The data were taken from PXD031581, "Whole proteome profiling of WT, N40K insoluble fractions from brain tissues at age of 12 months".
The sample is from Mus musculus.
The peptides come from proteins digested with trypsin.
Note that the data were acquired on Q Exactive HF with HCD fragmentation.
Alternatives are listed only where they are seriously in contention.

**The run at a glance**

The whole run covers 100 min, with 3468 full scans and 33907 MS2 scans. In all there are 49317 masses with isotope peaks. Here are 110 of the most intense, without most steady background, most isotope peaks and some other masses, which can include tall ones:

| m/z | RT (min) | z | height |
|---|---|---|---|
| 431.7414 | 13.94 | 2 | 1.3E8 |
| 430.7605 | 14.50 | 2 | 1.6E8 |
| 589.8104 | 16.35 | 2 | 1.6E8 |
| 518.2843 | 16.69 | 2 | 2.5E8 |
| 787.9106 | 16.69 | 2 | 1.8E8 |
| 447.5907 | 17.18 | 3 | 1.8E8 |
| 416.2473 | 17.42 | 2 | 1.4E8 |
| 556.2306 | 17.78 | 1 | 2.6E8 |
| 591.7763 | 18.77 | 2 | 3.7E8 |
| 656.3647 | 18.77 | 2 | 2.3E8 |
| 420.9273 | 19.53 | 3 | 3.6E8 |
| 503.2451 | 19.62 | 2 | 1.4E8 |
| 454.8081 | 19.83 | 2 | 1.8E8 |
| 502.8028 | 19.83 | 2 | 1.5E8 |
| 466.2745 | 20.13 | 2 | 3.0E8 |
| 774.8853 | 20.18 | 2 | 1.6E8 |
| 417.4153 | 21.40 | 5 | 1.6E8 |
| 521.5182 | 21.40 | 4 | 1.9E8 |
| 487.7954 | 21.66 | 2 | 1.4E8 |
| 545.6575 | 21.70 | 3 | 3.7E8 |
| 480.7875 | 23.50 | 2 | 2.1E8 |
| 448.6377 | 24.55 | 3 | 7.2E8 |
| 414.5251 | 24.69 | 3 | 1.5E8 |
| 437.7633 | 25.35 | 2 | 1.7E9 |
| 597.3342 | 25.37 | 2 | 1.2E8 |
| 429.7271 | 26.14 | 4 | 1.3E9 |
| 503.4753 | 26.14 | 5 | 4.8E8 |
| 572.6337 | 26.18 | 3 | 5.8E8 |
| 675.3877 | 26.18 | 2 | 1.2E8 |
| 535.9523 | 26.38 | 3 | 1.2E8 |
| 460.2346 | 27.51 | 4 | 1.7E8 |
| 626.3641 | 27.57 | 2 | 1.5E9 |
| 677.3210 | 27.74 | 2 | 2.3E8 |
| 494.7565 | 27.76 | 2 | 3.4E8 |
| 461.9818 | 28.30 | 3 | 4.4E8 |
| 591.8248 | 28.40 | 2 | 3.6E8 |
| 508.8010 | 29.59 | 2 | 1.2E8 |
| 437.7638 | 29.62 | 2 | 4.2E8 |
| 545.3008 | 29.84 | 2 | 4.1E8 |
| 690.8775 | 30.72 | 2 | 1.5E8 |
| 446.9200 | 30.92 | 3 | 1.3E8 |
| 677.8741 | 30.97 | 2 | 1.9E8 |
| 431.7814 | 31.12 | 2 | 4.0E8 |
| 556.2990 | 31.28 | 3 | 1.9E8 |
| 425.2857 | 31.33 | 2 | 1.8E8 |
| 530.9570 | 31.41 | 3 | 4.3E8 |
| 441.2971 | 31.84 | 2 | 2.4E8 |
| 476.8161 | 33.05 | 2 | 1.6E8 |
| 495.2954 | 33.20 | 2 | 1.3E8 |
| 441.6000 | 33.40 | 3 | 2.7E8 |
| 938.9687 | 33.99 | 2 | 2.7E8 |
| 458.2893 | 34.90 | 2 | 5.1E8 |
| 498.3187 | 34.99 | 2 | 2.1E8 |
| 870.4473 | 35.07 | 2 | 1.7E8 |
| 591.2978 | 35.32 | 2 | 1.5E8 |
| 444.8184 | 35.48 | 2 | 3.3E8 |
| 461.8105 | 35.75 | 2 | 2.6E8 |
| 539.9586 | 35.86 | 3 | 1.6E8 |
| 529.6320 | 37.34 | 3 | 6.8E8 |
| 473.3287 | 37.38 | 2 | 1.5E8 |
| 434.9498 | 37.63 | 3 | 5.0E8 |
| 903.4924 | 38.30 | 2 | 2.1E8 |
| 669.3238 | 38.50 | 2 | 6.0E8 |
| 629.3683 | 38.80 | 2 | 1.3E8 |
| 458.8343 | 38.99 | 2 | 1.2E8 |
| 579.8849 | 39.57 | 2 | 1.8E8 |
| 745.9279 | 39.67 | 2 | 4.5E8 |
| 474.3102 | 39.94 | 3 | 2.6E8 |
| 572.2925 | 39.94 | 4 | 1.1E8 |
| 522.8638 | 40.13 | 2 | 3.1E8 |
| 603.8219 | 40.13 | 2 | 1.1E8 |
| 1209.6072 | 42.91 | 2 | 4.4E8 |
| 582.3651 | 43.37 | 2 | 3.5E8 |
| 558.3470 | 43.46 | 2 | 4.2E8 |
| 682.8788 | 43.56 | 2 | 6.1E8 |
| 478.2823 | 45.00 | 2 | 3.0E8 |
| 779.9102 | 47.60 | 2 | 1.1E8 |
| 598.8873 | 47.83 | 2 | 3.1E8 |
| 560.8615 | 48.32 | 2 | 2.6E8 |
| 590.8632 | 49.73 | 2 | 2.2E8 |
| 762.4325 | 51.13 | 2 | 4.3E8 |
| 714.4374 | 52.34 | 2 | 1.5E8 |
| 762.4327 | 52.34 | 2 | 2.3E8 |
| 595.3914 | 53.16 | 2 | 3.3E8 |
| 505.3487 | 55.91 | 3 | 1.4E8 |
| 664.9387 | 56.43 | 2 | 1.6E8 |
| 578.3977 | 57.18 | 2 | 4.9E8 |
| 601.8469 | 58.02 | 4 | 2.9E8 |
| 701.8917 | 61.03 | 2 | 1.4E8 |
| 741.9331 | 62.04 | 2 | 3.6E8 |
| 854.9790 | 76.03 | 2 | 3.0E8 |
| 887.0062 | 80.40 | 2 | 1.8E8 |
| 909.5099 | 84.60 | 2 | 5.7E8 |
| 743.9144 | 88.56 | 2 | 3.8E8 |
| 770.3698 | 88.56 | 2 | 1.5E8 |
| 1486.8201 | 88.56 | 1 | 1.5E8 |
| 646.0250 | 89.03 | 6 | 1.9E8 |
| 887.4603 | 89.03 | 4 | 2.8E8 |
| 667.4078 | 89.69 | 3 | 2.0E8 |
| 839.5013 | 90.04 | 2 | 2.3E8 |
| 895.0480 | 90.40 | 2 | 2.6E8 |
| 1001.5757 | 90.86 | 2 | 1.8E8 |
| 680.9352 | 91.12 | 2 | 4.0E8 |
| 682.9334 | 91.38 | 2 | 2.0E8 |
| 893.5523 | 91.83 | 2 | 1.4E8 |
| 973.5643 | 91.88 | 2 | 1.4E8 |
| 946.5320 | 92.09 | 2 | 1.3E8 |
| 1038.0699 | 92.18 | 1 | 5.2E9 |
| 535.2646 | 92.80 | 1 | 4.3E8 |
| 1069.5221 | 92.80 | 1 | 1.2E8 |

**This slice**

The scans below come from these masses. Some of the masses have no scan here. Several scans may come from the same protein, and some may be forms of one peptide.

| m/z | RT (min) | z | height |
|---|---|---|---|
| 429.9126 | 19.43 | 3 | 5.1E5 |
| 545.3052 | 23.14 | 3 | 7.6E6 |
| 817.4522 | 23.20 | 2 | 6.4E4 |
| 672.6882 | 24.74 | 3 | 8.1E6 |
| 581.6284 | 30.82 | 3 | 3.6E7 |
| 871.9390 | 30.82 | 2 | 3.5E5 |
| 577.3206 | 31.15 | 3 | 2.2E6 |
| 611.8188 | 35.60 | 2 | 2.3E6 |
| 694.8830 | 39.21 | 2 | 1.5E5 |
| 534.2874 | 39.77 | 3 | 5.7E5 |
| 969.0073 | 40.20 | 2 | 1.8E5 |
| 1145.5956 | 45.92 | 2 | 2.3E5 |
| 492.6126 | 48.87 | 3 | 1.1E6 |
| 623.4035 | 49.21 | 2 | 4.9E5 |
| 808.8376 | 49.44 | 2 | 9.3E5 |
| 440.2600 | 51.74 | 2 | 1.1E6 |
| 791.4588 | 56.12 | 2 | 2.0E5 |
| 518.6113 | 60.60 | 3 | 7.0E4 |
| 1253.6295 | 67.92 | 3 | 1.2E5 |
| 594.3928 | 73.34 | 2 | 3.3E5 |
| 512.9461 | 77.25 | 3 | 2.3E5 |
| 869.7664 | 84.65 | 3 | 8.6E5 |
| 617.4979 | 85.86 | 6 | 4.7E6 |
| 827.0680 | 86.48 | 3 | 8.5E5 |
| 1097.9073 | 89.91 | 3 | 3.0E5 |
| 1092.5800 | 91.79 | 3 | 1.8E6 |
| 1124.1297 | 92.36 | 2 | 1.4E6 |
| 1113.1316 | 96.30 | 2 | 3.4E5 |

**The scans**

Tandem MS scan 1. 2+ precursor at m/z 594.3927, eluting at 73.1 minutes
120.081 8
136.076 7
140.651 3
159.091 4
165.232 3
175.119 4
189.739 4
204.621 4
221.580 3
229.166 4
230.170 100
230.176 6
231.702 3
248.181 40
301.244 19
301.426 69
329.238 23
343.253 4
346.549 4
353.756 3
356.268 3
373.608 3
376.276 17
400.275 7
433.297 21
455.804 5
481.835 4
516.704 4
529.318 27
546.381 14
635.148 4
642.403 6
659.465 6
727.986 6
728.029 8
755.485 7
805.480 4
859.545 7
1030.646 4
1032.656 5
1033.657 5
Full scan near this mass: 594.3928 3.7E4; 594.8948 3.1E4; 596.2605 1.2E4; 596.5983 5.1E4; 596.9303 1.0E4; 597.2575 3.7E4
Identified fragments: 376.276 = y1, 433.297 = y2, 546.381 = y3, 659.465 = y4, 859.545 = y6, 329.238 = b1, 400.275 = b2, 529.318 = b3, 642.403 = b4, 755.485 = b5, 301.244 = a1, 230.170 = tag ion
Assignment: [TMT6plex]-VAELLGK[TMT6plex] (prob. 98%)
From: Tudor domain-containing protein 7 (Tdrd7, Q8K1H1)

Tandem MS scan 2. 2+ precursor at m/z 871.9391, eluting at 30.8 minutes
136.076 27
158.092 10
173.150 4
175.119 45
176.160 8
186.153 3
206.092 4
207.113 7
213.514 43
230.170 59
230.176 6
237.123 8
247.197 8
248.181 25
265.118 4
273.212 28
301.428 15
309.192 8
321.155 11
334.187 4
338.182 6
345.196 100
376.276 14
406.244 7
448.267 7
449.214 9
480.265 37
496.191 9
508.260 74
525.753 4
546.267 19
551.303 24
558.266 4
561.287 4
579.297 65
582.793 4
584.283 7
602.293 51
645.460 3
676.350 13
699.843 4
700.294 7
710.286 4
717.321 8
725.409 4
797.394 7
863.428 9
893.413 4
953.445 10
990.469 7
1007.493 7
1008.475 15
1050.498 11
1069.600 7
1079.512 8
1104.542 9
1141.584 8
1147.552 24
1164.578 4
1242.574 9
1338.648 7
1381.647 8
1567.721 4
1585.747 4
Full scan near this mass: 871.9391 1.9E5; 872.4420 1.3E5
Identified fragments: 175.119 = y1, 338.182 = y2, 602.293 = y4, 717.321 = y5, 1164.578 = y9, 582.793 = y9++, 699.843 = y11++, 345.196 = b1, 508.260 = b2, 579.297 = b3, 676.350 = b4, 1141.584 = b8, 158.092 = y1-NH3, 321.155 = y2-NH3, 584.283 = y4-H2O, 700.294 = y5-NH3, 953.445 = y7-NH3, 1050.498 = y8-NH3, 525.753 = y8-NH3++, 1147.552 = y9-NH3, 1381.647 = y11-NH3, 561.287 = b3-H2O, 480.265 = a2, 551.303 = a3, 863.428 = precursor-NH3++, 237.123 = int YT-CO, 265.118 = int YT, 448.267 = int PPPR, 136.076 = immonium Y, 230.170 = tag ion
Assignment: [TMT6plex]-DYAPPPRDYTYR (prob. 99%)
From: RNA-binding motif protein, X chromosome (Rbmx, Q9WV02) (or a close relative)

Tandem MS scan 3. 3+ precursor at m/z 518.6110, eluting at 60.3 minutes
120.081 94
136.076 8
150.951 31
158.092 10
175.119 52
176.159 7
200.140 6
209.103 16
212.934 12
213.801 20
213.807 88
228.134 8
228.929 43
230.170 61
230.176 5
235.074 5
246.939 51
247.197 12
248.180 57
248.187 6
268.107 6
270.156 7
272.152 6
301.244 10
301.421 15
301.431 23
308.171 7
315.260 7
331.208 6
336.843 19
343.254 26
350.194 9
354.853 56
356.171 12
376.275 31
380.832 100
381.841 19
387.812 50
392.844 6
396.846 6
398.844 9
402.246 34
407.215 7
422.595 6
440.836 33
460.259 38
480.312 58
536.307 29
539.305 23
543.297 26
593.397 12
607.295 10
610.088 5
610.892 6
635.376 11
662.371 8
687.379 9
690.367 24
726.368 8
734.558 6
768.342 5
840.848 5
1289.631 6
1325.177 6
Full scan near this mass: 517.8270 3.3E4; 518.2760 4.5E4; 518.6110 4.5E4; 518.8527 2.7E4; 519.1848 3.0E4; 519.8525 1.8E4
Identified fragments: 175.119 = y1, 331.208 = y3, 402.246 = y4, 539.305 = y5, 270.156 = y5++, 460.259 = b2, 607.295 = b3, 158.092 = y1-NH3, 543.297 = b3-CH4SO, 690.367 = b4-CH4SO, 120.081 = immonium F, 230.170 = tag ion
Assignment: [TMT6plex]-TEM[Oxidation]FLFHAVGR picked at isotope +1 (prob. 99%)
From: Zinc finger CCCH-type antiviral protein 1 (Zc3hav1, Q3UPF5)

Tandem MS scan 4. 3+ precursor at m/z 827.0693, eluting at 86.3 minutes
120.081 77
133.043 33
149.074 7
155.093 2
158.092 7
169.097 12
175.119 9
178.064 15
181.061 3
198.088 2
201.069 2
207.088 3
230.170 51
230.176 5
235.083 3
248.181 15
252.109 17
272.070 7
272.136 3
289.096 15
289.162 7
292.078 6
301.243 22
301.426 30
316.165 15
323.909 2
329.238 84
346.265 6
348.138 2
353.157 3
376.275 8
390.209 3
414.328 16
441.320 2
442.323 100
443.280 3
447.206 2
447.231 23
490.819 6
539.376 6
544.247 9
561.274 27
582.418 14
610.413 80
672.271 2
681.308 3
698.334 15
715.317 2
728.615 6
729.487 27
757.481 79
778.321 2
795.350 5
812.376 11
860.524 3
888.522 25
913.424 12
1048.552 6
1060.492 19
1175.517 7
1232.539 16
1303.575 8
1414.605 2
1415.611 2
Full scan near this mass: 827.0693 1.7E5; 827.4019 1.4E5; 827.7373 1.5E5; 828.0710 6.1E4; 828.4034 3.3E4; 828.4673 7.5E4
Identified fragments: 175.119 = y1, 289.162 = y3, 390.209 = y4, 447.231 = y5, 561.274 = y6, 698.334 = y7, 812.376 = y8, 913.424 = y9, 1060.492 = y10, 1175.517 = y11, 1232.539 = y12, 1303.575 = y13, 329.238 = b1, 442.323 = b2, 539.376 = b3, 610.413 = b4, 757.481 = b5, 888.522 = b6, 1048.552 = b7, 158.092 = y1-NH3, 272.136 = y3-NH3, 544.247 = y6-NH3, 681.308 = y7-NH3, 795.350 = y8-NH3, 1414.605 = y14-NH3, 301.243 = a1, 414.328 = a2, 582.418 = a4, 729.487 = a5, 860.524 = a6, 169.097 = int PA, 252.109 = int NH, 289.096 = int C[Carbamidomethyl]Q, 292.078 = int MC[Carbamidomethyl], 316.165 = int PAF, 353.157 = int TNH, 447.206 = int PAFM, 120.081 = immonium F, 133.043 = immonium C(cam), 230.170 = tag ion, 1415.611 = y14-NH3 isotope
Assignment: [TMT6plex]-VIPAFMC[Carbamidomethyl]QAGDFTNHNGTGGR (prob. 99%)
From: Peptidyl-prolyl cis-trans isomerase F, mitochondrial (Ppif, Q99KR7)

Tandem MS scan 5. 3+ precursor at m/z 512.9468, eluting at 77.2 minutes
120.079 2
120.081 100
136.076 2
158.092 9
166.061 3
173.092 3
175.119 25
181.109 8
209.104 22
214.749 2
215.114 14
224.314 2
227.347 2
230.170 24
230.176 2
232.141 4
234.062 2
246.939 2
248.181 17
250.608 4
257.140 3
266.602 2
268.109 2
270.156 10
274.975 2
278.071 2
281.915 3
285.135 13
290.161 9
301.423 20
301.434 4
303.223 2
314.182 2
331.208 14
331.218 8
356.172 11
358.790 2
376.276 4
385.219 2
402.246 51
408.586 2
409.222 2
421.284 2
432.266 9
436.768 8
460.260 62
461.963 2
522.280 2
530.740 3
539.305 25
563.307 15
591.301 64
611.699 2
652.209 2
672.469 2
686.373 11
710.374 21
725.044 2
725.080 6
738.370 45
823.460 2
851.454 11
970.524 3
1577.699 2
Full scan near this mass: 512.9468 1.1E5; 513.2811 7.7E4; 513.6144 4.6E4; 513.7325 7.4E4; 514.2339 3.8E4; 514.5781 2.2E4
Identified fragments: 175.119 = y1, 232.141 = y2, 331.208 = y3, 402.246 = y4, 539.305 = y5, 270.156 = y5++, 686.373 = y6, 331.218 = b1, 460.260 = b2, 591.301 = b3, 738.370 = b4, 851.454 = b5, 158.092 = y1-NH3, 215.114 = y2-NH3, 314.182 = y3-NH3, 385.219 = y4-NH3, 522.280 = y5-NH3, 303.223 = a1, 432.266 = a2, 563.307 = a3, 710.374 = a4, 823.460 = a5, 181.109 = int HA-CO, 209.104 = int HA, 257.140 = int FH-CO, 285.135 = int FH, 356.172 = int FHA, 120.081 = immonium F, 230.170 = tag ion
Assignment: [TMT6plex]-TEMFLFHAVGR (prob. 99%)
From: Zinc finger CCCH-type antiviral protein 1 (Zc3hav1, Q3UPF5)

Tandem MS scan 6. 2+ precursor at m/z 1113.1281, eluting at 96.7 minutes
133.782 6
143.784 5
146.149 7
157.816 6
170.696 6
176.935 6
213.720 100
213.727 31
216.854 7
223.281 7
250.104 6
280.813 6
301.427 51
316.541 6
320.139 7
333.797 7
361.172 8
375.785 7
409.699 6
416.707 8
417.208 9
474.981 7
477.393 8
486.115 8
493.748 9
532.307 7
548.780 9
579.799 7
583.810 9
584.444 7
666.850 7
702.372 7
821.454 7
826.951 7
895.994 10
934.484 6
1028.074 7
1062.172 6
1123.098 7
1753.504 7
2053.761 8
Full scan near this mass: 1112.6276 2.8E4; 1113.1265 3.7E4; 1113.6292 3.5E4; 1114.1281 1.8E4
Identified fragments: none
Assignment: not identified

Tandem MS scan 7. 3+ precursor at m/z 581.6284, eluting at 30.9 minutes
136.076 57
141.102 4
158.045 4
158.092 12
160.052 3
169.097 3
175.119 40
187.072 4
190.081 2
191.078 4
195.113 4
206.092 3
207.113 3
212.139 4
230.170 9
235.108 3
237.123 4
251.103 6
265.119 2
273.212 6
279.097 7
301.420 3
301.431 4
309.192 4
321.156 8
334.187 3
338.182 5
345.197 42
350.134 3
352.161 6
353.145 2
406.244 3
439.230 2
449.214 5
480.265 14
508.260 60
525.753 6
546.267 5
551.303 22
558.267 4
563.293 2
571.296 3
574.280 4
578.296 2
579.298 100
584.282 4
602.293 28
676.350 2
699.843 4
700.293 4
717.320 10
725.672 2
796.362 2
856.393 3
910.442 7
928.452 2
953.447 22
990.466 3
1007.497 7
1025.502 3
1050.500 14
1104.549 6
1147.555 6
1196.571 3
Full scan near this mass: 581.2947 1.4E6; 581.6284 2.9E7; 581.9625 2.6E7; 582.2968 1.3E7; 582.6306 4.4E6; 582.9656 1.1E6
The same neutral mass as scan 2, at another charge and at about the same time. Recurring here: that scan's b2, b3, b4, y1, y2, y4, y5 and y11++.
Identified fragments: 175.119 = y1, 338.182 = y2, 439.230 = y3, 602.293 = y4, 717.320 = y5, 699.843 = y11++, 345.197 = b1, 508.260 = b2, 579.298 = b3, 676.350 = b4, 571.296 = b8++, 158.092 = y1-NH3, 321.156 = y2-NH3, 584.282 = y4-H2O, 700.293 = y5-NH3, 856.393 = y6-NH3, 953.447 = y7-NH3, 1050.500 = y8-NH3, 525.753 = y8-NH3++, 1147.555 = y9-NH3, 574.280 = y9-NH3++, 480.265 = a2, 551.303 = a3, 141.102 = int AP-CO, 169.097 = int AP, 195.113 = int PP, 207.113 = int YA-CO, 235.108 = int YA, 237.123 = int YT-CO, 251.103 = int DY-CO, 265.119 = int YT, 279.097 = int DY, 563.293 = int PPPRD, 796.362 = int PRDYTY, 136.076 = immonium Y, 230.170 = tag ion
Assignment: [TMT6plex]-DYAPPPRDYTYR (prob. 99%)
From: RNA-binding motif protein, X chromosome (Rbmx, Q9WV02) (or a close relative)

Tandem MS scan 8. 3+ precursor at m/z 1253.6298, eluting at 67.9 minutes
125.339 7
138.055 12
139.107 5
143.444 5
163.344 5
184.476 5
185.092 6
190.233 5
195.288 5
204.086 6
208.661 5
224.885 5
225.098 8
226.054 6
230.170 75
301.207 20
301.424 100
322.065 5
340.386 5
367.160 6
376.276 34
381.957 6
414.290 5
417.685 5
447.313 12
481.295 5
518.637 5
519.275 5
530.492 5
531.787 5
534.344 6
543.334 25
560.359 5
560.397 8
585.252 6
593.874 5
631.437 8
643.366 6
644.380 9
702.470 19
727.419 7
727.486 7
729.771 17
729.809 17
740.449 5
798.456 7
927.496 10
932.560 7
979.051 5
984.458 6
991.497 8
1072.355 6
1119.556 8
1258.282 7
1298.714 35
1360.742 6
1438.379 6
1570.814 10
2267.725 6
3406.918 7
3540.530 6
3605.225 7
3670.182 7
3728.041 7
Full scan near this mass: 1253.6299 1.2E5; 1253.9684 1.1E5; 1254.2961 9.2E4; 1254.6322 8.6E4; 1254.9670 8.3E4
Identified fragments: 376.276 = y1, 447.313 = y2, 560.397 = y3, 631.437 = y4, 702.470 = y5, 932.560 = y7, 1298.714 = y11, 301.207 = b1, 414.290 = b2, 543.334 = b3, 644.380 = b4, 991.497 = b7, 1119.556 = b8, 727.419 = b5-CH4SO, 798.456 = b6-CH4SO, 927.496 = b7-CH4SO, 1570.814 = b13-CH4SO, 367.160 = int PGPD, 585.252 = int PDTEAA, 230.170 = tag ion
Assignment: [TMT6plex]-ALETM[Oxidation]AEQTTDVVHSPSTDTTPGPDTEAALAK[TMT6plex] (prob. 90%)
From: Microtubule-associated protein 4 (Map4, P27546)

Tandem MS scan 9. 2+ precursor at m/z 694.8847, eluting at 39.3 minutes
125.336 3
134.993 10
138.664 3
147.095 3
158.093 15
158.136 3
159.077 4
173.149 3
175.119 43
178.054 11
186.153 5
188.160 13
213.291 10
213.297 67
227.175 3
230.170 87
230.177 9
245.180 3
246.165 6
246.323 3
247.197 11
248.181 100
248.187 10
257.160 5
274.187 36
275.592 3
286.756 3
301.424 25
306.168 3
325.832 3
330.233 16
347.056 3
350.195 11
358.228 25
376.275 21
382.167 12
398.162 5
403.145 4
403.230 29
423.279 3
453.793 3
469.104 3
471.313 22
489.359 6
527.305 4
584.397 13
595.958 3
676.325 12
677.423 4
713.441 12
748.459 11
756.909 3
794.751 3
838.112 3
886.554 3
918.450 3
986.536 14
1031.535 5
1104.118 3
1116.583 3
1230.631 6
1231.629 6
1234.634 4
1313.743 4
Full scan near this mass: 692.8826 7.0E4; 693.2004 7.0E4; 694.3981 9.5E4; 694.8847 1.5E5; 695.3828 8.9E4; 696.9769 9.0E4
Identified fragments: 175.119 = y1, 274.187 = y2, 403.230 = y3, 676.325 = y6, 918.450 = y8, 1031.535 = y9, 358.228 = b1, 471.313 = b2, 584.397 = b3, 713.441 = b4, 986.536 = b7, 158.093 = y1-NH3, 257.160 = y2-NH3, 330.233 = a1, 403.145 = int ESAD, 230.170 = tag ion
Assignment: [TMT6plex]-QLIESADEVR (prob. 99%)
From: Transcription initiation factor TFIID subunit 1 (Taf1, Q80UV9)

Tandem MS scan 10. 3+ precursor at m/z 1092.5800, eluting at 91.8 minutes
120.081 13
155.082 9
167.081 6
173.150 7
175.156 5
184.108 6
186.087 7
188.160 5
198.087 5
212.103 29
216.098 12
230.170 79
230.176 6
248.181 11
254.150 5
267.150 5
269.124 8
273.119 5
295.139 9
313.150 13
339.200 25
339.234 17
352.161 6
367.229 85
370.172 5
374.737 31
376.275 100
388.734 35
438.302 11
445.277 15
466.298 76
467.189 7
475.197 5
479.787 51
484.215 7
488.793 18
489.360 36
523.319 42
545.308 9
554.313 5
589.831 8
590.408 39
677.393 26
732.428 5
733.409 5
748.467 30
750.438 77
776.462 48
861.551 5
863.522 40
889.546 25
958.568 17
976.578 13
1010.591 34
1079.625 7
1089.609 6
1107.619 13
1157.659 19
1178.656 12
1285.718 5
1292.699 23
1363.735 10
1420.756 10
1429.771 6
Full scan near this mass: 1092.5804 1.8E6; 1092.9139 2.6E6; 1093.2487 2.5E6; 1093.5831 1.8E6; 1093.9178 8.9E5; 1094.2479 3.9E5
Identified fragments: 376.275 = y1, 489.360 = y2, 590.408 = y3, 750.438 = y4, 863.522 = y5, 1010.591 = y6, 1157.659 = y7, 1285.718 = y8, 1429.771 = y10, 367.229 = b1, 466.298 = b2, 523.319 = b3, 677.393 = b5, 339.200 = b5++, 776.462 = b6, 388.734 = b6++, 889.546 = b7, 445.277 = b7++, 976.578 = b8, 488.793 = b8++, 1107.619 = b9, 554.313 = b9++, 1178.656 = b10, 589.831 = b10++, 1292.699 = b11, 1363.735 = b12, 1420.756 = b13, 732.428 = y4-H2O, 733.409 = y4-NH3, 958.568 = b8-H2O, 479.787 = b8-H2O++, 1089.609 = b9-H2O, 545.308 = b9-H2O++, 339.234 = a1, 438.302 = a2, 748.467 = a6, 861.551 = a7, 1079.625 = a9, 155.082 = int GP, 184.108 = int PN-CO, 186.087 = int AN, 198.087 = int NT-H2O, 212.103 = int PN, 216.098 = int NT, 254.150 = int VGP, 269.124 = int GPN, 273.119 = int TNG, 295.139 = int PNT-H2O, 313.150 = int PNT, 370.172 = int GPNT, 484.215 = int PNTNG, 120.081 = immonium F, 230.170 = tag ion
Assignment: [TMT6plex]-HVGPGVLSMANAGPNTNGSQFFIC[Carbamidomethyl]TIK[TMT6plex] (prob. 99%)
From: Peptidyl-prolyl cis-trans isomerase F, mitochondrial (Ppif, Q99KR7)

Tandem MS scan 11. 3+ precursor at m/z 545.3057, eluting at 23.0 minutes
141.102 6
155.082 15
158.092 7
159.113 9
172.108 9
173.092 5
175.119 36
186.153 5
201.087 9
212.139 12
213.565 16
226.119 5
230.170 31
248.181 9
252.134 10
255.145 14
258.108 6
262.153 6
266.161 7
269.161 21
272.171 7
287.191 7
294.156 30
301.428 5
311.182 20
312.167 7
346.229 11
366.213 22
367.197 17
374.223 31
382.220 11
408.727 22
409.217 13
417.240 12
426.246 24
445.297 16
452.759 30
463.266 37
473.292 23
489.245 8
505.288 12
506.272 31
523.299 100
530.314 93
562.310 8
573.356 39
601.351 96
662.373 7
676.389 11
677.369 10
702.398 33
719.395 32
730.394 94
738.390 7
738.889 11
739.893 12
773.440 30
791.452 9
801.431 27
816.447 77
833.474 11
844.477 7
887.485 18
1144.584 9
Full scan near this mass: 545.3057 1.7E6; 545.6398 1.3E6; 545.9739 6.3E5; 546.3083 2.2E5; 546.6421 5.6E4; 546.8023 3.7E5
Identified fragments: 175.119 = y1, 272.171 = y2, 426.246 = y4, 523.299 = y5, 262.153 = y5++, 833.474 = y8, 417.240 = y8++, 452.759 = y9++, 287.191 = b1, 374.223 = b2, 473.292 = b3, 530.314 = b4, 601.351 = b5, 730.394 = b6, 801.431 = b7, 158.092 = y1-NH3, 255.145 = y2-NH3, 311.182 = y3-H2O, 312.167 = y3-NH3, 409.217 = y4-NH3, 506.272 = y5-NH3, 662.373 = y6-NH3, 719.395 = y7-NH3, 816.447 = y8-NH3, 408.727 = y8-NH3++, 887.485 = y9-NH3, 1144.584 = y12-NH3, 346.229 = a2, 445.297 = a3, 573.356 = a5, 702.398 = a6, 773.440 = a7, 155.082 = int PG, 173.092 = int AE-CO, 201.087 = int AE, 226.119 = int APG, 252.134 = int PPG, 258.108 = int GAE, 382.220 = int APGR, 505.288 = int PGRPP, 562.310 = int PGRPPG, 230.170 = tag ion
Assignment: [TMT6plex]-GSVGAEAPGRPPGPR (prob. 99%)
From: MKIAA1232 protein (Dlg3, Q80TH1)

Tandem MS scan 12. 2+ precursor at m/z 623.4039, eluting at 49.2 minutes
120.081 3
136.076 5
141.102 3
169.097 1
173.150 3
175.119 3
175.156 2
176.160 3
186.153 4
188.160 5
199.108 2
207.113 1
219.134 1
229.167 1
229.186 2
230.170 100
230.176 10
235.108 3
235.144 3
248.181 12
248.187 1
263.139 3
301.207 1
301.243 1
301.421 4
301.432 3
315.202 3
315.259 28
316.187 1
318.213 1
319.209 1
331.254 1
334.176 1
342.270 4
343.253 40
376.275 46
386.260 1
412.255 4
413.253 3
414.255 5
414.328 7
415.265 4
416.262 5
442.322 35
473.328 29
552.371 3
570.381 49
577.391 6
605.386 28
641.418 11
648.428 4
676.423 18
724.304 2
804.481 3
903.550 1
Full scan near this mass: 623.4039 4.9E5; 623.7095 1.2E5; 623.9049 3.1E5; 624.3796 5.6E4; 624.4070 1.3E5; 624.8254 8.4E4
Identified fragments: 376.275 = y1, 473.328 = y2, 570.381 = y3, 641.418 = y4, 804.481 = y5, 903.550 = y6, 343.253 = b1, 442.322 = b2, 605.386 = b3, 676.423 = b4, 552.371 = y3-H2O, 315.259 = a1, 414.328 = a2, 577.391 = a3, 648.428 = a4, 141.102 = int AP-CO, 169.097 = int AP, 207.113 = int YA-CO, 235.108 = int YA, 235.144 = int VY-CO, 263.139 = int VY, 334.176 = int VYA, 136.076 = immonium Y, 230.170 = tag ion
Assignment: [TMT6plex]-IVYAPPK[TMT6plex] (prob. 99%)
From: Multidrug resistance-associated protein 1 (Abcc1, O35379)

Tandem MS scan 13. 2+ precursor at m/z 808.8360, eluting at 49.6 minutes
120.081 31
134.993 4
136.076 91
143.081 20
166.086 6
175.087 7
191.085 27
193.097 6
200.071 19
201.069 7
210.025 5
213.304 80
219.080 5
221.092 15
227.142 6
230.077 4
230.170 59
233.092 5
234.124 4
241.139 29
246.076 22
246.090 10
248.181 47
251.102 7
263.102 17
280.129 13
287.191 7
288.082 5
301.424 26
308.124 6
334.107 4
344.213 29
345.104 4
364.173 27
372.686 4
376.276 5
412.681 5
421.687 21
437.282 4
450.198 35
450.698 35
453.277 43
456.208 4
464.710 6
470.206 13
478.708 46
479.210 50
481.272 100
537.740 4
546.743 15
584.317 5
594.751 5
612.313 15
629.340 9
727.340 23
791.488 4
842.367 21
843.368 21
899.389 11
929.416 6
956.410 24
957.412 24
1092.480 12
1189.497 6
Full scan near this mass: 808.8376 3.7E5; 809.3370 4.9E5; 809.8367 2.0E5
Identified fragments: 166.086 = y1, 280.129 = y2, 287.191 = b1, 344.213 = b2, 481.272 = b3, 612.313 = b4, 727.340 = b5, 842.367 = b6, 421.687 = b6++, 899.389 = b7, 450.198 = b7++, 956.410 = b8, 478.708 = b8++, 263.102 = y2-NH3, 412.681 = b6-H2O++, 594.751 = b10-H2O++, 453.277 = a3, 584.317 = a4, 191.085 = int SM-CO, 193.097 = int GY-CO, 201.069 = int SM-H2O, 219.080 = int SM, 221.092 = int GY, 230.077 = int DGG, 233.092 = int YS-H2O, 246.090 = int MN, 251.102 = int YS, 288.082 = int DDG, 308.124 = int GYS, 345.104 = int DDGG, 120.081 = immonium F, 136.076 = immonium Y, 230.170 = tag ion, 450.698 = b7++ isotope, 479.210 = b8++ isotope, 843.368 = b6 isotope, 957.412 = b8 isotope
Assignment: [TMT6plex]-GGHMDDGGYSMNF (prob. 99%)
From: RNA-binding motif protein, X chromosome (Rbmx, Q9WV02)

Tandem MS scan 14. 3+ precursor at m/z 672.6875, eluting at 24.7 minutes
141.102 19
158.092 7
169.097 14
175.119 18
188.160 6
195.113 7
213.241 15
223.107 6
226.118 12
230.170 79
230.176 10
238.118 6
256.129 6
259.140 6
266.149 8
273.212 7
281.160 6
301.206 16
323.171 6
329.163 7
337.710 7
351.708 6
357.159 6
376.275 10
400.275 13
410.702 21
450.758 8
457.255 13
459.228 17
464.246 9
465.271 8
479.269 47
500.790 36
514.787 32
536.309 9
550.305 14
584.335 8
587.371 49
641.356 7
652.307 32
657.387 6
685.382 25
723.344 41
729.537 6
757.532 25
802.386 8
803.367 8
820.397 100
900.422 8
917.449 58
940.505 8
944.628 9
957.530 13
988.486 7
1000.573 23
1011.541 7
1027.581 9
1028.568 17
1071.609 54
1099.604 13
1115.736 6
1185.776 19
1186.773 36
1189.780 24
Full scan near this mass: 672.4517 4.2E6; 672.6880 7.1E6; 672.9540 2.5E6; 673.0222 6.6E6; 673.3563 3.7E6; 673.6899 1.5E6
Identified fragments: 175.119 = y1, 464.246 = y4, 652.307 = y6, 723.344 = y7, 820.397 = y8, 410.702 = y8++, 917.449 = y9, 459.228 = y9++, 988.486 = y10, 351.708 = b4++, 450.758 = b6++, 957.530 = b7, 479.269 = b7++, 1028.568 = b8, 514.787 = b8++, 1099.604 = b9, 550.305 = b9++, 158.092 = y1-NH3, 259.140 = y2-NH3, 802.386 = y8-H2O, 803.367 = y8-NH3, 900.422 = y9-NH3, 584.335 = b3-NH3, 685.382 = b4-NH3, 940.505 = b7-NH3, 1011.541 = b8-NH3, 1000.573 = a8, 1071.609 = a9, 141.102 = int AP-CO, 169.097 = int AP, 195.113 = int PP, 226.118 = int PAG, 238.118 = int PTG-H2O, 256.129 = int PTG, 266.149 = int APP, 323.171 = int PPAG, 357.159 = int PAGM, 230.170 = tag ion
Assignment: [TMT6plex]-RNTTPTGAAPPAGMTSTR (prob. 99%)
From: Microtubule-associated protein 4 (Map4, P27546)

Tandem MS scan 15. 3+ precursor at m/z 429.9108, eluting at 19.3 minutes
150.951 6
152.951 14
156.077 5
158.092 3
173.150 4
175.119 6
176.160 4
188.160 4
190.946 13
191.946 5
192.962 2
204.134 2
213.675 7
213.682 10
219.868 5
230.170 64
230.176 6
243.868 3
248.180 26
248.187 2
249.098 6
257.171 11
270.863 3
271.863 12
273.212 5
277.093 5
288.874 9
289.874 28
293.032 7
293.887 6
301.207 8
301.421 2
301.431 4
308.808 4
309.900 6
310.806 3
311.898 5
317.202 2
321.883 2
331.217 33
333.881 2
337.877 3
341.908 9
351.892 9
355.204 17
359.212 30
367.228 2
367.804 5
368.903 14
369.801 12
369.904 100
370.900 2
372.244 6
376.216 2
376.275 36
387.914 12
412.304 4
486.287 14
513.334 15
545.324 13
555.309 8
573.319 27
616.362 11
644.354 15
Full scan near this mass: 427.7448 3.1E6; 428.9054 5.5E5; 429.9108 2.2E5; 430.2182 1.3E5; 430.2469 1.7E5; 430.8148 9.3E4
Identified fragments: 376.275 = y1, 513.334 = y2, 257.171 = y2++, 301.207 = b1, 372.244 = b2, 486.287 = b4, 573.319 = b5, 644.354 = b6, 555.309 = b5-H2O, 273.212 = a1, 545.324 = a5, 616.362 = a6, 230.170 = tag ion
Assignment: [TMT6plex]-AAGGSAMHK[TMT6plex] (prob. 90%)
From: MKIAA1232 protein (Dlg3, Q80TH1)

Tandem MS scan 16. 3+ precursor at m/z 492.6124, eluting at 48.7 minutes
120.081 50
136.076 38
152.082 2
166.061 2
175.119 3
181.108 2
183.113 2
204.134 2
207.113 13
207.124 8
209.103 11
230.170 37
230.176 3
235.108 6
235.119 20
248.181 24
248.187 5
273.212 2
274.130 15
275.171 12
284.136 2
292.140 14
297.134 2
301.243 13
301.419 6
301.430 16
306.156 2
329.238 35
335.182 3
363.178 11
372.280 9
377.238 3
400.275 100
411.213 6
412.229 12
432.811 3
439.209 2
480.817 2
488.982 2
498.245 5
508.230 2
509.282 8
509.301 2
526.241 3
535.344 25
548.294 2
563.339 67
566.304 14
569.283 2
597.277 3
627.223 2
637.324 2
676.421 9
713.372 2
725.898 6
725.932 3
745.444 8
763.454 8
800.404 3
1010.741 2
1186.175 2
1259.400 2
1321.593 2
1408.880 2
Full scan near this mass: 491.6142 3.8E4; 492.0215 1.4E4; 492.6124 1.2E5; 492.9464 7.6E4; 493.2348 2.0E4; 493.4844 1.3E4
Identified fragments: none
Assignment: unknown

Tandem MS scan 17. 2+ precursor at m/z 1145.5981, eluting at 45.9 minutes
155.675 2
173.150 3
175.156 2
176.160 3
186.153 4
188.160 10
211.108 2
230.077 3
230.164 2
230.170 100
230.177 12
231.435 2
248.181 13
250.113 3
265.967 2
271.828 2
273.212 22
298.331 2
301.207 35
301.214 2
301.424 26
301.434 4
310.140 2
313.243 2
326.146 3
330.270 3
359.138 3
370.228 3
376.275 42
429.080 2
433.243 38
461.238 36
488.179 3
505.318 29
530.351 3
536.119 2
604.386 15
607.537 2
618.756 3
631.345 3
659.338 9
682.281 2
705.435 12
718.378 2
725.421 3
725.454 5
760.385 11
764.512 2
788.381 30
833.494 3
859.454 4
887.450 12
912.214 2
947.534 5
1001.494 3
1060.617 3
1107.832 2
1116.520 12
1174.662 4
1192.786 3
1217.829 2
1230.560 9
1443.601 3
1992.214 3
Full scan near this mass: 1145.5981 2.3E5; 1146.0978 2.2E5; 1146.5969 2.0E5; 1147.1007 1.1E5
Identified fragments: 376.275 = y1, 505.318 = y2, 604.386 = y3, 705.435 = y4, 833.494 = y5, 947.534 = y6, 1060.617 = y7, 1174.662 = y8, 301.207 = b1, 461.238 = b2, 659.338 = b4, 788.381 = b5, 887.450 = b6, 1001.494 = b7, 1116.520 = b8, 1230.560 = b9, 273.212 = a1, 433.243 = a2, 631.345 = a4, 760.385 = a5, 859.454 = a6, 230.077 = int ND, 359.138 = int C[Carbamidomethyl]PT, 488.179 = int C[Carbamidomethyl]PTE, 230.170 = tag ion
Assignment: [TMT6plex]-AC[Carbamidomethyl]PTEVNDNLNQTVEK[TMT6plex] (prob. 99%)
From: Tudor domain-containing protein 7 (Tdrd7, Q8K1H1)

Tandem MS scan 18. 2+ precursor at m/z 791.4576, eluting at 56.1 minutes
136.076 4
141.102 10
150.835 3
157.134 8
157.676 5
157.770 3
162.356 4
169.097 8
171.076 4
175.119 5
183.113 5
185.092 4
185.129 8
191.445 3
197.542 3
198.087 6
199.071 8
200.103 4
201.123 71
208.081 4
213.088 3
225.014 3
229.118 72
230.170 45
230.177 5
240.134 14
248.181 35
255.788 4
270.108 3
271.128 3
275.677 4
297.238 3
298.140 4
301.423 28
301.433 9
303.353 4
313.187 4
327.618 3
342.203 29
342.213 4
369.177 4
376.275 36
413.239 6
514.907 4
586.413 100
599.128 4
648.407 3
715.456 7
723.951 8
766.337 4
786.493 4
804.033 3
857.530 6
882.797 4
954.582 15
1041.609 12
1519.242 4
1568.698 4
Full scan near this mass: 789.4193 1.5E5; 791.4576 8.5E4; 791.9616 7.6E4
Identified fragments: 376.275 = y1, 586.413 = y3, 715.456 = y4, 786.493 = y5, 857.530 = y6, 954.582 = y7, 1041.609 = y8, 229.118 = b2, 342.203 = b3, 413.239 = b4, 201.123 = a2, 141.102 = int PA-CO, 157.134 = int LA-CO, 169.097 = int PA, 185.092 = int SP, 185.129 = int LA, 200.103 = int AQ, 240.134 = int PAA, 298.140 = int AEP, 313.187 = int LAQ, 369.177 = int PAAE, 230.170 = tag ion
Assignment: DILAQSPAAEPLK[TMT6plex] (prob. 99%)
From: Laminin subunit beta-1 (Lamb1, P02469)

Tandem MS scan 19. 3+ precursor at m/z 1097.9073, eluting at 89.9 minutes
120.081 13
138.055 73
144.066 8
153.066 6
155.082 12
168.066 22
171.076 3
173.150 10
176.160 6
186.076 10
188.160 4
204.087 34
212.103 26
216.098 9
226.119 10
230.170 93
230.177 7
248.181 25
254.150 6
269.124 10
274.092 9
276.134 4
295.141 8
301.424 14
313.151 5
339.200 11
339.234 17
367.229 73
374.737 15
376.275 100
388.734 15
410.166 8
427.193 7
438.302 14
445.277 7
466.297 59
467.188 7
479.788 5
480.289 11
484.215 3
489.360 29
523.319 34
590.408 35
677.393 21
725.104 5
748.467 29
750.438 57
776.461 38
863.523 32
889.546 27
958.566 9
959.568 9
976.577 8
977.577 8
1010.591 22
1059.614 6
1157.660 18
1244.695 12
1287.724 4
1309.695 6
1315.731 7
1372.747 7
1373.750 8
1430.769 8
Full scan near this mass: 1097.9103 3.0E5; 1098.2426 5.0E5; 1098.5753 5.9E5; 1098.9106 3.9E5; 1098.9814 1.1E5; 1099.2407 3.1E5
Relative to scan 10, the neutral mass is about 15.98 Da heavier. Recurring here: that scan's b8, y1, y2, y3, y4, y5, y6 and y7.
Identified fragments: 376.275 = y1, 489.360 = y2, 590.408 = y3, 750.438 = y4, 863.523 = y5, 1010.591 = y6, 1157.660 = y7, 1372.747 = y9, 367.229 = b1, 466.297 = b2, 523.319 = b3, 677.393 = b5, 339.200 = b5++, 776.461 = b6, 388.734 = b6++, 889.546 = b7, 445.277 = b7++, 976.577 = b8, 958.566 = b8-H2O, 479.788 = b8-H2O++, 1059.614 = b9-CH4SO, 1244.695 = b11-CH4SO, 1315.731 = b12-CH4SO, 339.234 = a1, 438.302 = a2, 748.467 = a6, 155.082 = int GP, 212.103 = int PN, 216.098 = int NT, 226.119 = int AGP, 254.150 = int VGP, 269.124 = int GPN, 276.134 = int QF, 295.141 = int PNT-H2O, 313.151 = int PNT, 427.193 = int PNTN, 484.215 = int PNTNG, 120.081 = immonium F, 230.170 = tag ion, 959.568 = b8-H2O isotope, 977.577 = b8 isotope, 1373.750 = y9 isotope
Assignment: [TMT6plex]-HVGPGVLSM[Oxidation]ANAGPNTNGSQFFIC[Carbamidomethyl]TIK[TMT6plex] (prob. 99%)
From: Peptidyl-prolyl cis-trans isomerase F, mitochondrial (Ppif, Q99KR7)

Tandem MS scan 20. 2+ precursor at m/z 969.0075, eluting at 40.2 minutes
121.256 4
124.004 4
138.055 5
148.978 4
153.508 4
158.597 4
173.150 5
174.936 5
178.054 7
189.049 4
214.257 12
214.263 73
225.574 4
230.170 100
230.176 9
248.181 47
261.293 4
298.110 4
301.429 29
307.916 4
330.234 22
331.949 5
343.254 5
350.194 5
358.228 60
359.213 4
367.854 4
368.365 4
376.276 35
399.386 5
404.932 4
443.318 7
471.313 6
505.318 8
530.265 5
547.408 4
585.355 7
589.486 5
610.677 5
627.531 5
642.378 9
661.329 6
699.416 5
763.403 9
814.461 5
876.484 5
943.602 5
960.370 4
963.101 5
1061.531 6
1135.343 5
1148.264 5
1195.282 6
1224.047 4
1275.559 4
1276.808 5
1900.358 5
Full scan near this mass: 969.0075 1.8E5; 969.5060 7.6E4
Identified fragments: 376.276 = y1, 505.318 = y2, 763.403 = y4, 876.484 = y5, 358.228 = b1, 471.313 = b2, 585.355 = b3, 642.378 = b4, 814.461 = b6, 1061.531 = b8, 330.234 = a1, 443.318 = a2, 230.170 = tag ion
Assignment: [TMT6plex]-QINGATC[Carbamidomethyl]SIEEEK[TMT6plex] (prob. 99%)
From: FERM domain-containing protein 5 (Frmd5, Q6P5H6)

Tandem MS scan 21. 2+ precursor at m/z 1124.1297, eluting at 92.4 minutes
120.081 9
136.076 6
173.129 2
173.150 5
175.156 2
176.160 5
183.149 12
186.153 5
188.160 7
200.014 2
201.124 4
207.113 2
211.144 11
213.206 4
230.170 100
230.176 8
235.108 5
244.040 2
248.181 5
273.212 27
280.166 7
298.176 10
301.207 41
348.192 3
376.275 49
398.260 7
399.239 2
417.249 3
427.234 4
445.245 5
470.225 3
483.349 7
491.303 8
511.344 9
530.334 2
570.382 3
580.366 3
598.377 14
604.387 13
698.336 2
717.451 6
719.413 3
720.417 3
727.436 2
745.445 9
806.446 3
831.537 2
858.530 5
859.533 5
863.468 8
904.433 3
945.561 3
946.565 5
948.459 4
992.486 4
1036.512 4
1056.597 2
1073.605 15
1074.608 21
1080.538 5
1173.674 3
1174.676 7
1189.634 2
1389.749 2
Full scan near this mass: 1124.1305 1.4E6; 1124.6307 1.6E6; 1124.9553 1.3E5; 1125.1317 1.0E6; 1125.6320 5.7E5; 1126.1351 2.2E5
Identified fragments: 376.275 = y1, 491.303 = y2, 604.387 = y3, 719.413 = y4, 806.446 = y5, 863.468 = y6, 1073.605 = y8, 301.207 = b1, 398.260 = b2, 511.344 = b3, 598.377 = b4, 745.445 = b5, 858.530 = b6, 945.561 = b7, 1173.674 = b9, 580.366 = b4-H2O, 727.436 = b5-H2O, 273.212 = a1, 483.349 = a3, 570.382 = a4, 717.451 = a5, 173.129 = int LS-CO, 183.149 = int PL-CO, 201.124 = int LS, 207.113 = int SF-CO, 211.144 = int PL, 235.108 = int SF, 280.166 = int PLS-H2O, 298.176 = int PLS, 348.192 = int LSF, 445.245 = int PLSF, 470.225 = int PLGSD, 120.081 = immonium F, 230.170 = tag ion, 720.417 = y4 isotope, 859.533 = b6 isotope, 946.565 = b7 isotope, 1074.608 = y8 isotope, 1174.676 = b9 isotope
Assignment: [TMT6plex]-APLSFLSLDPLGSDLDK[TMT6plex] picked at isotope +1 (prob. 90%)
From: Cytoplasmic polyadenylation element-binding protein 1 (Cpeb1, P70166)

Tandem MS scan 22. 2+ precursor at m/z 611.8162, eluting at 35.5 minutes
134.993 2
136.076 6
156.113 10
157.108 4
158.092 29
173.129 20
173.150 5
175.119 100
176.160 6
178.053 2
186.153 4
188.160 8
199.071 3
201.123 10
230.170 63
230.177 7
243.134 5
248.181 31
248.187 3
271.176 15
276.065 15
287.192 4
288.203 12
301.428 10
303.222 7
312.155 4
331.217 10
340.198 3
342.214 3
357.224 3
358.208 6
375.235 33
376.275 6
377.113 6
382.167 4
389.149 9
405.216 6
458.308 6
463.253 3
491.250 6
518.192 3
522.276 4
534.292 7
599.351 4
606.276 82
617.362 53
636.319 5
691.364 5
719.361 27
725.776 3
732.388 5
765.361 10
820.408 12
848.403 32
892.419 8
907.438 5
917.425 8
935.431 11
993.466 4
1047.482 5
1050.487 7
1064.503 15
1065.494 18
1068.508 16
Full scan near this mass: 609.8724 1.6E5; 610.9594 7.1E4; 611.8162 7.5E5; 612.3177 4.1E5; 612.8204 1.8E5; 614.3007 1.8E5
Identified fragments: 175.119 = y1, 288.203 = y2, 375.235 = y3, 617.362 = y5, 732.388 = y6, 491.250 = b2, 606.276 = b3, 719.361 = b4, 848.403 = b5, 935.431 = b6, 157.108 = y1-H2O, 158.092 = y1-NH3, 271.176 = y2-NH3, 357.224 = y3-H2O, 358.208 = y3-NH3, 599.351 = y5-H2O, 917.425 = b6-H2O, 463.253 = a2, 691.364 = a4, 820.408 = a5, 907.438 = a6, 173.129 = int SI-CO, 201.123 = int SI, 243.134 = int LE, 230.170 = tag ion
Assignment: [TMT6plex]-M[Oxidation]NDLESIR (prob. 40%); [TMT6plex]-M[Oxidation]NDLSEIR (prob. 35%)
The peaks leave doubt about the order of one residue pair.

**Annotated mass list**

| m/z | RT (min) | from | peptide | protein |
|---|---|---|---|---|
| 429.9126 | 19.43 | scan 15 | [TMT6plex]-AAGGSAMHK[TMT6plex] | Dlg3 |
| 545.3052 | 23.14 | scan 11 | [TMT6plex]-GSVGAEAPGRPPGPR | Dlg3 |
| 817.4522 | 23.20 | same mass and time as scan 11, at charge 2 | [TMT6plex]-GSVGAEAPGRPPGPR | Dlg3 |
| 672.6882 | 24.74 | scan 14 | [TMT6plex]-RNTTPTGAAPPAGMTSTR | Map4 |
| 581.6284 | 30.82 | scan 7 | [TMT6plex]-DYAPPPRDYTYR | Rbmx (or a close relative) |
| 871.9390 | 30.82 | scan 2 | [TMT6plex]-DYAPPPRDYTYR | Rbmx (or a close relative) |
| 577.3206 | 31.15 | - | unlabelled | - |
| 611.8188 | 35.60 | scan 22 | [TMT6plex]-M[Oxidation]NDLESIR (only a guess) | - |
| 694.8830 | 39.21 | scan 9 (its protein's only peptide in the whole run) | [TMT6plex]-QLIESADEVR | Taf1 (rests on one peptide) |
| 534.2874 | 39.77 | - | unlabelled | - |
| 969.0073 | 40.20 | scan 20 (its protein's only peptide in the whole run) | [TMT6plex]-QINGATC[Carbamidomethyl]SIEEEK[TMT6plex] | Frmd5 (rests on one peptide) |
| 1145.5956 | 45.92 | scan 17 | [TMT6plex]-AC[Carbamidomethyl]PTEVNDNLNQTVEK[TMT6plex] | Tdrd7 |
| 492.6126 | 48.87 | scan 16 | unlabelled | - |
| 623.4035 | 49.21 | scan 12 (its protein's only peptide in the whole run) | [TMT6plex]-IVYAPPK[TMT6plex] | Abcc1 (rests on one peptide) |
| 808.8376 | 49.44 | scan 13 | [TMT6plex]-GGHMDDGGYSMNF | Rbmx |
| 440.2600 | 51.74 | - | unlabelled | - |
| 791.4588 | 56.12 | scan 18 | DILAQSPAAEPLK[TMT6plex] | Lamb1 |
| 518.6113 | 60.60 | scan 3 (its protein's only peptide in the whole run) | [TMT6plex]-TEM[Oxidation]FLFHAVGR picked at isotope +1 | Zc3hav1 (rests on one peptide) |
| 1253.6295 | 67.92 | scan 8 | [TMT6plex]-ALETM[Oxidation]AEQTTDVVHSPSTDTTPGPDTEAALAK[TMT6plex] | Map4 |
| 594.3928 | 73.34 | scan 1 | [TMT6plex]-VAELLGK[TMT6plex] | Tdrd7 |
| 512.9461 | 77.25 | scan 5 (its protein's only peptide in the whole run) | [TMT6plex]-TEMFLFHAVGR | Zc3hav1 (rests on one peptide) |
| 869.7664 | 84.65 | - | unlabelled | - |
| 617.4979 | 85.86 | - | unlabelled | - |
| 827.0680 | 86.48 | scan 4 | [TMT6plex]-VIPAFMC[Carbamidomethyl]QAGDFTNHNGTGGR | Ppif |
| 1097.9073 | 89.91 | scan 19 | [TMT6plex]-HVGPGVLSM[Oxidation]ANAGPNTNGSQFFIC[Carbamidomethyl]TIK[TMT6plex] | Ppif |
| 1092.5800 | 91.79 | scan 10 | [TMT6plex]-HVGPGVLSMANAGPNTNGSQFFIC[Carbamidomethyl]TIK[TMT6plex] | Ppif |
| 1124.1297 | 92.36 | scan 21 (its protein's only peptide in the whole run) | [TMT6plex]-APLSFLSLDPLGSDLDK[TMT6plex] picked at isotope +1 | Cpeb1 (rests on one peptide) |
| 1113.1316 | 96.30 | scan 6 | unlabelled | - |

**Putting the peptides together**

- Scans 1 and 17: 2 peptides of Tudor domain-containing protein 7 (Tdrd7, Q8K1H1). These scans cover residues 195-210 and 333-339 of its 1086 residues.
- Scans 2, 7 and 13: 2 peptides of RNA-binding motif protein, X chromosome (Rbmx, Q9WV02). These scans cover residues 126-138 and 233-244 of its 391 residues. 1 of the peptides could also come from a close relative.
- Scans 4, 10 and 19: 2 peptides of Peptidyl-prolyl cis-trans isomerase F, mitochondrial (Ppif, Q99KR7). These scans cover residues 97-117 and 133-159 of its 206 residues.
- Scans 8 and 14: 2 peptides of Microtubule-associated protein 4 (Map4, P27546). These scans cover residues 240-271 and 844-861 of its 1125 residues.
- Scans 11 and 15: 2 peptides of MKIAA1232 protein (Dlg3, Q80TH1). These scans cover residues 54-68 and 110-118 of its 950 residues.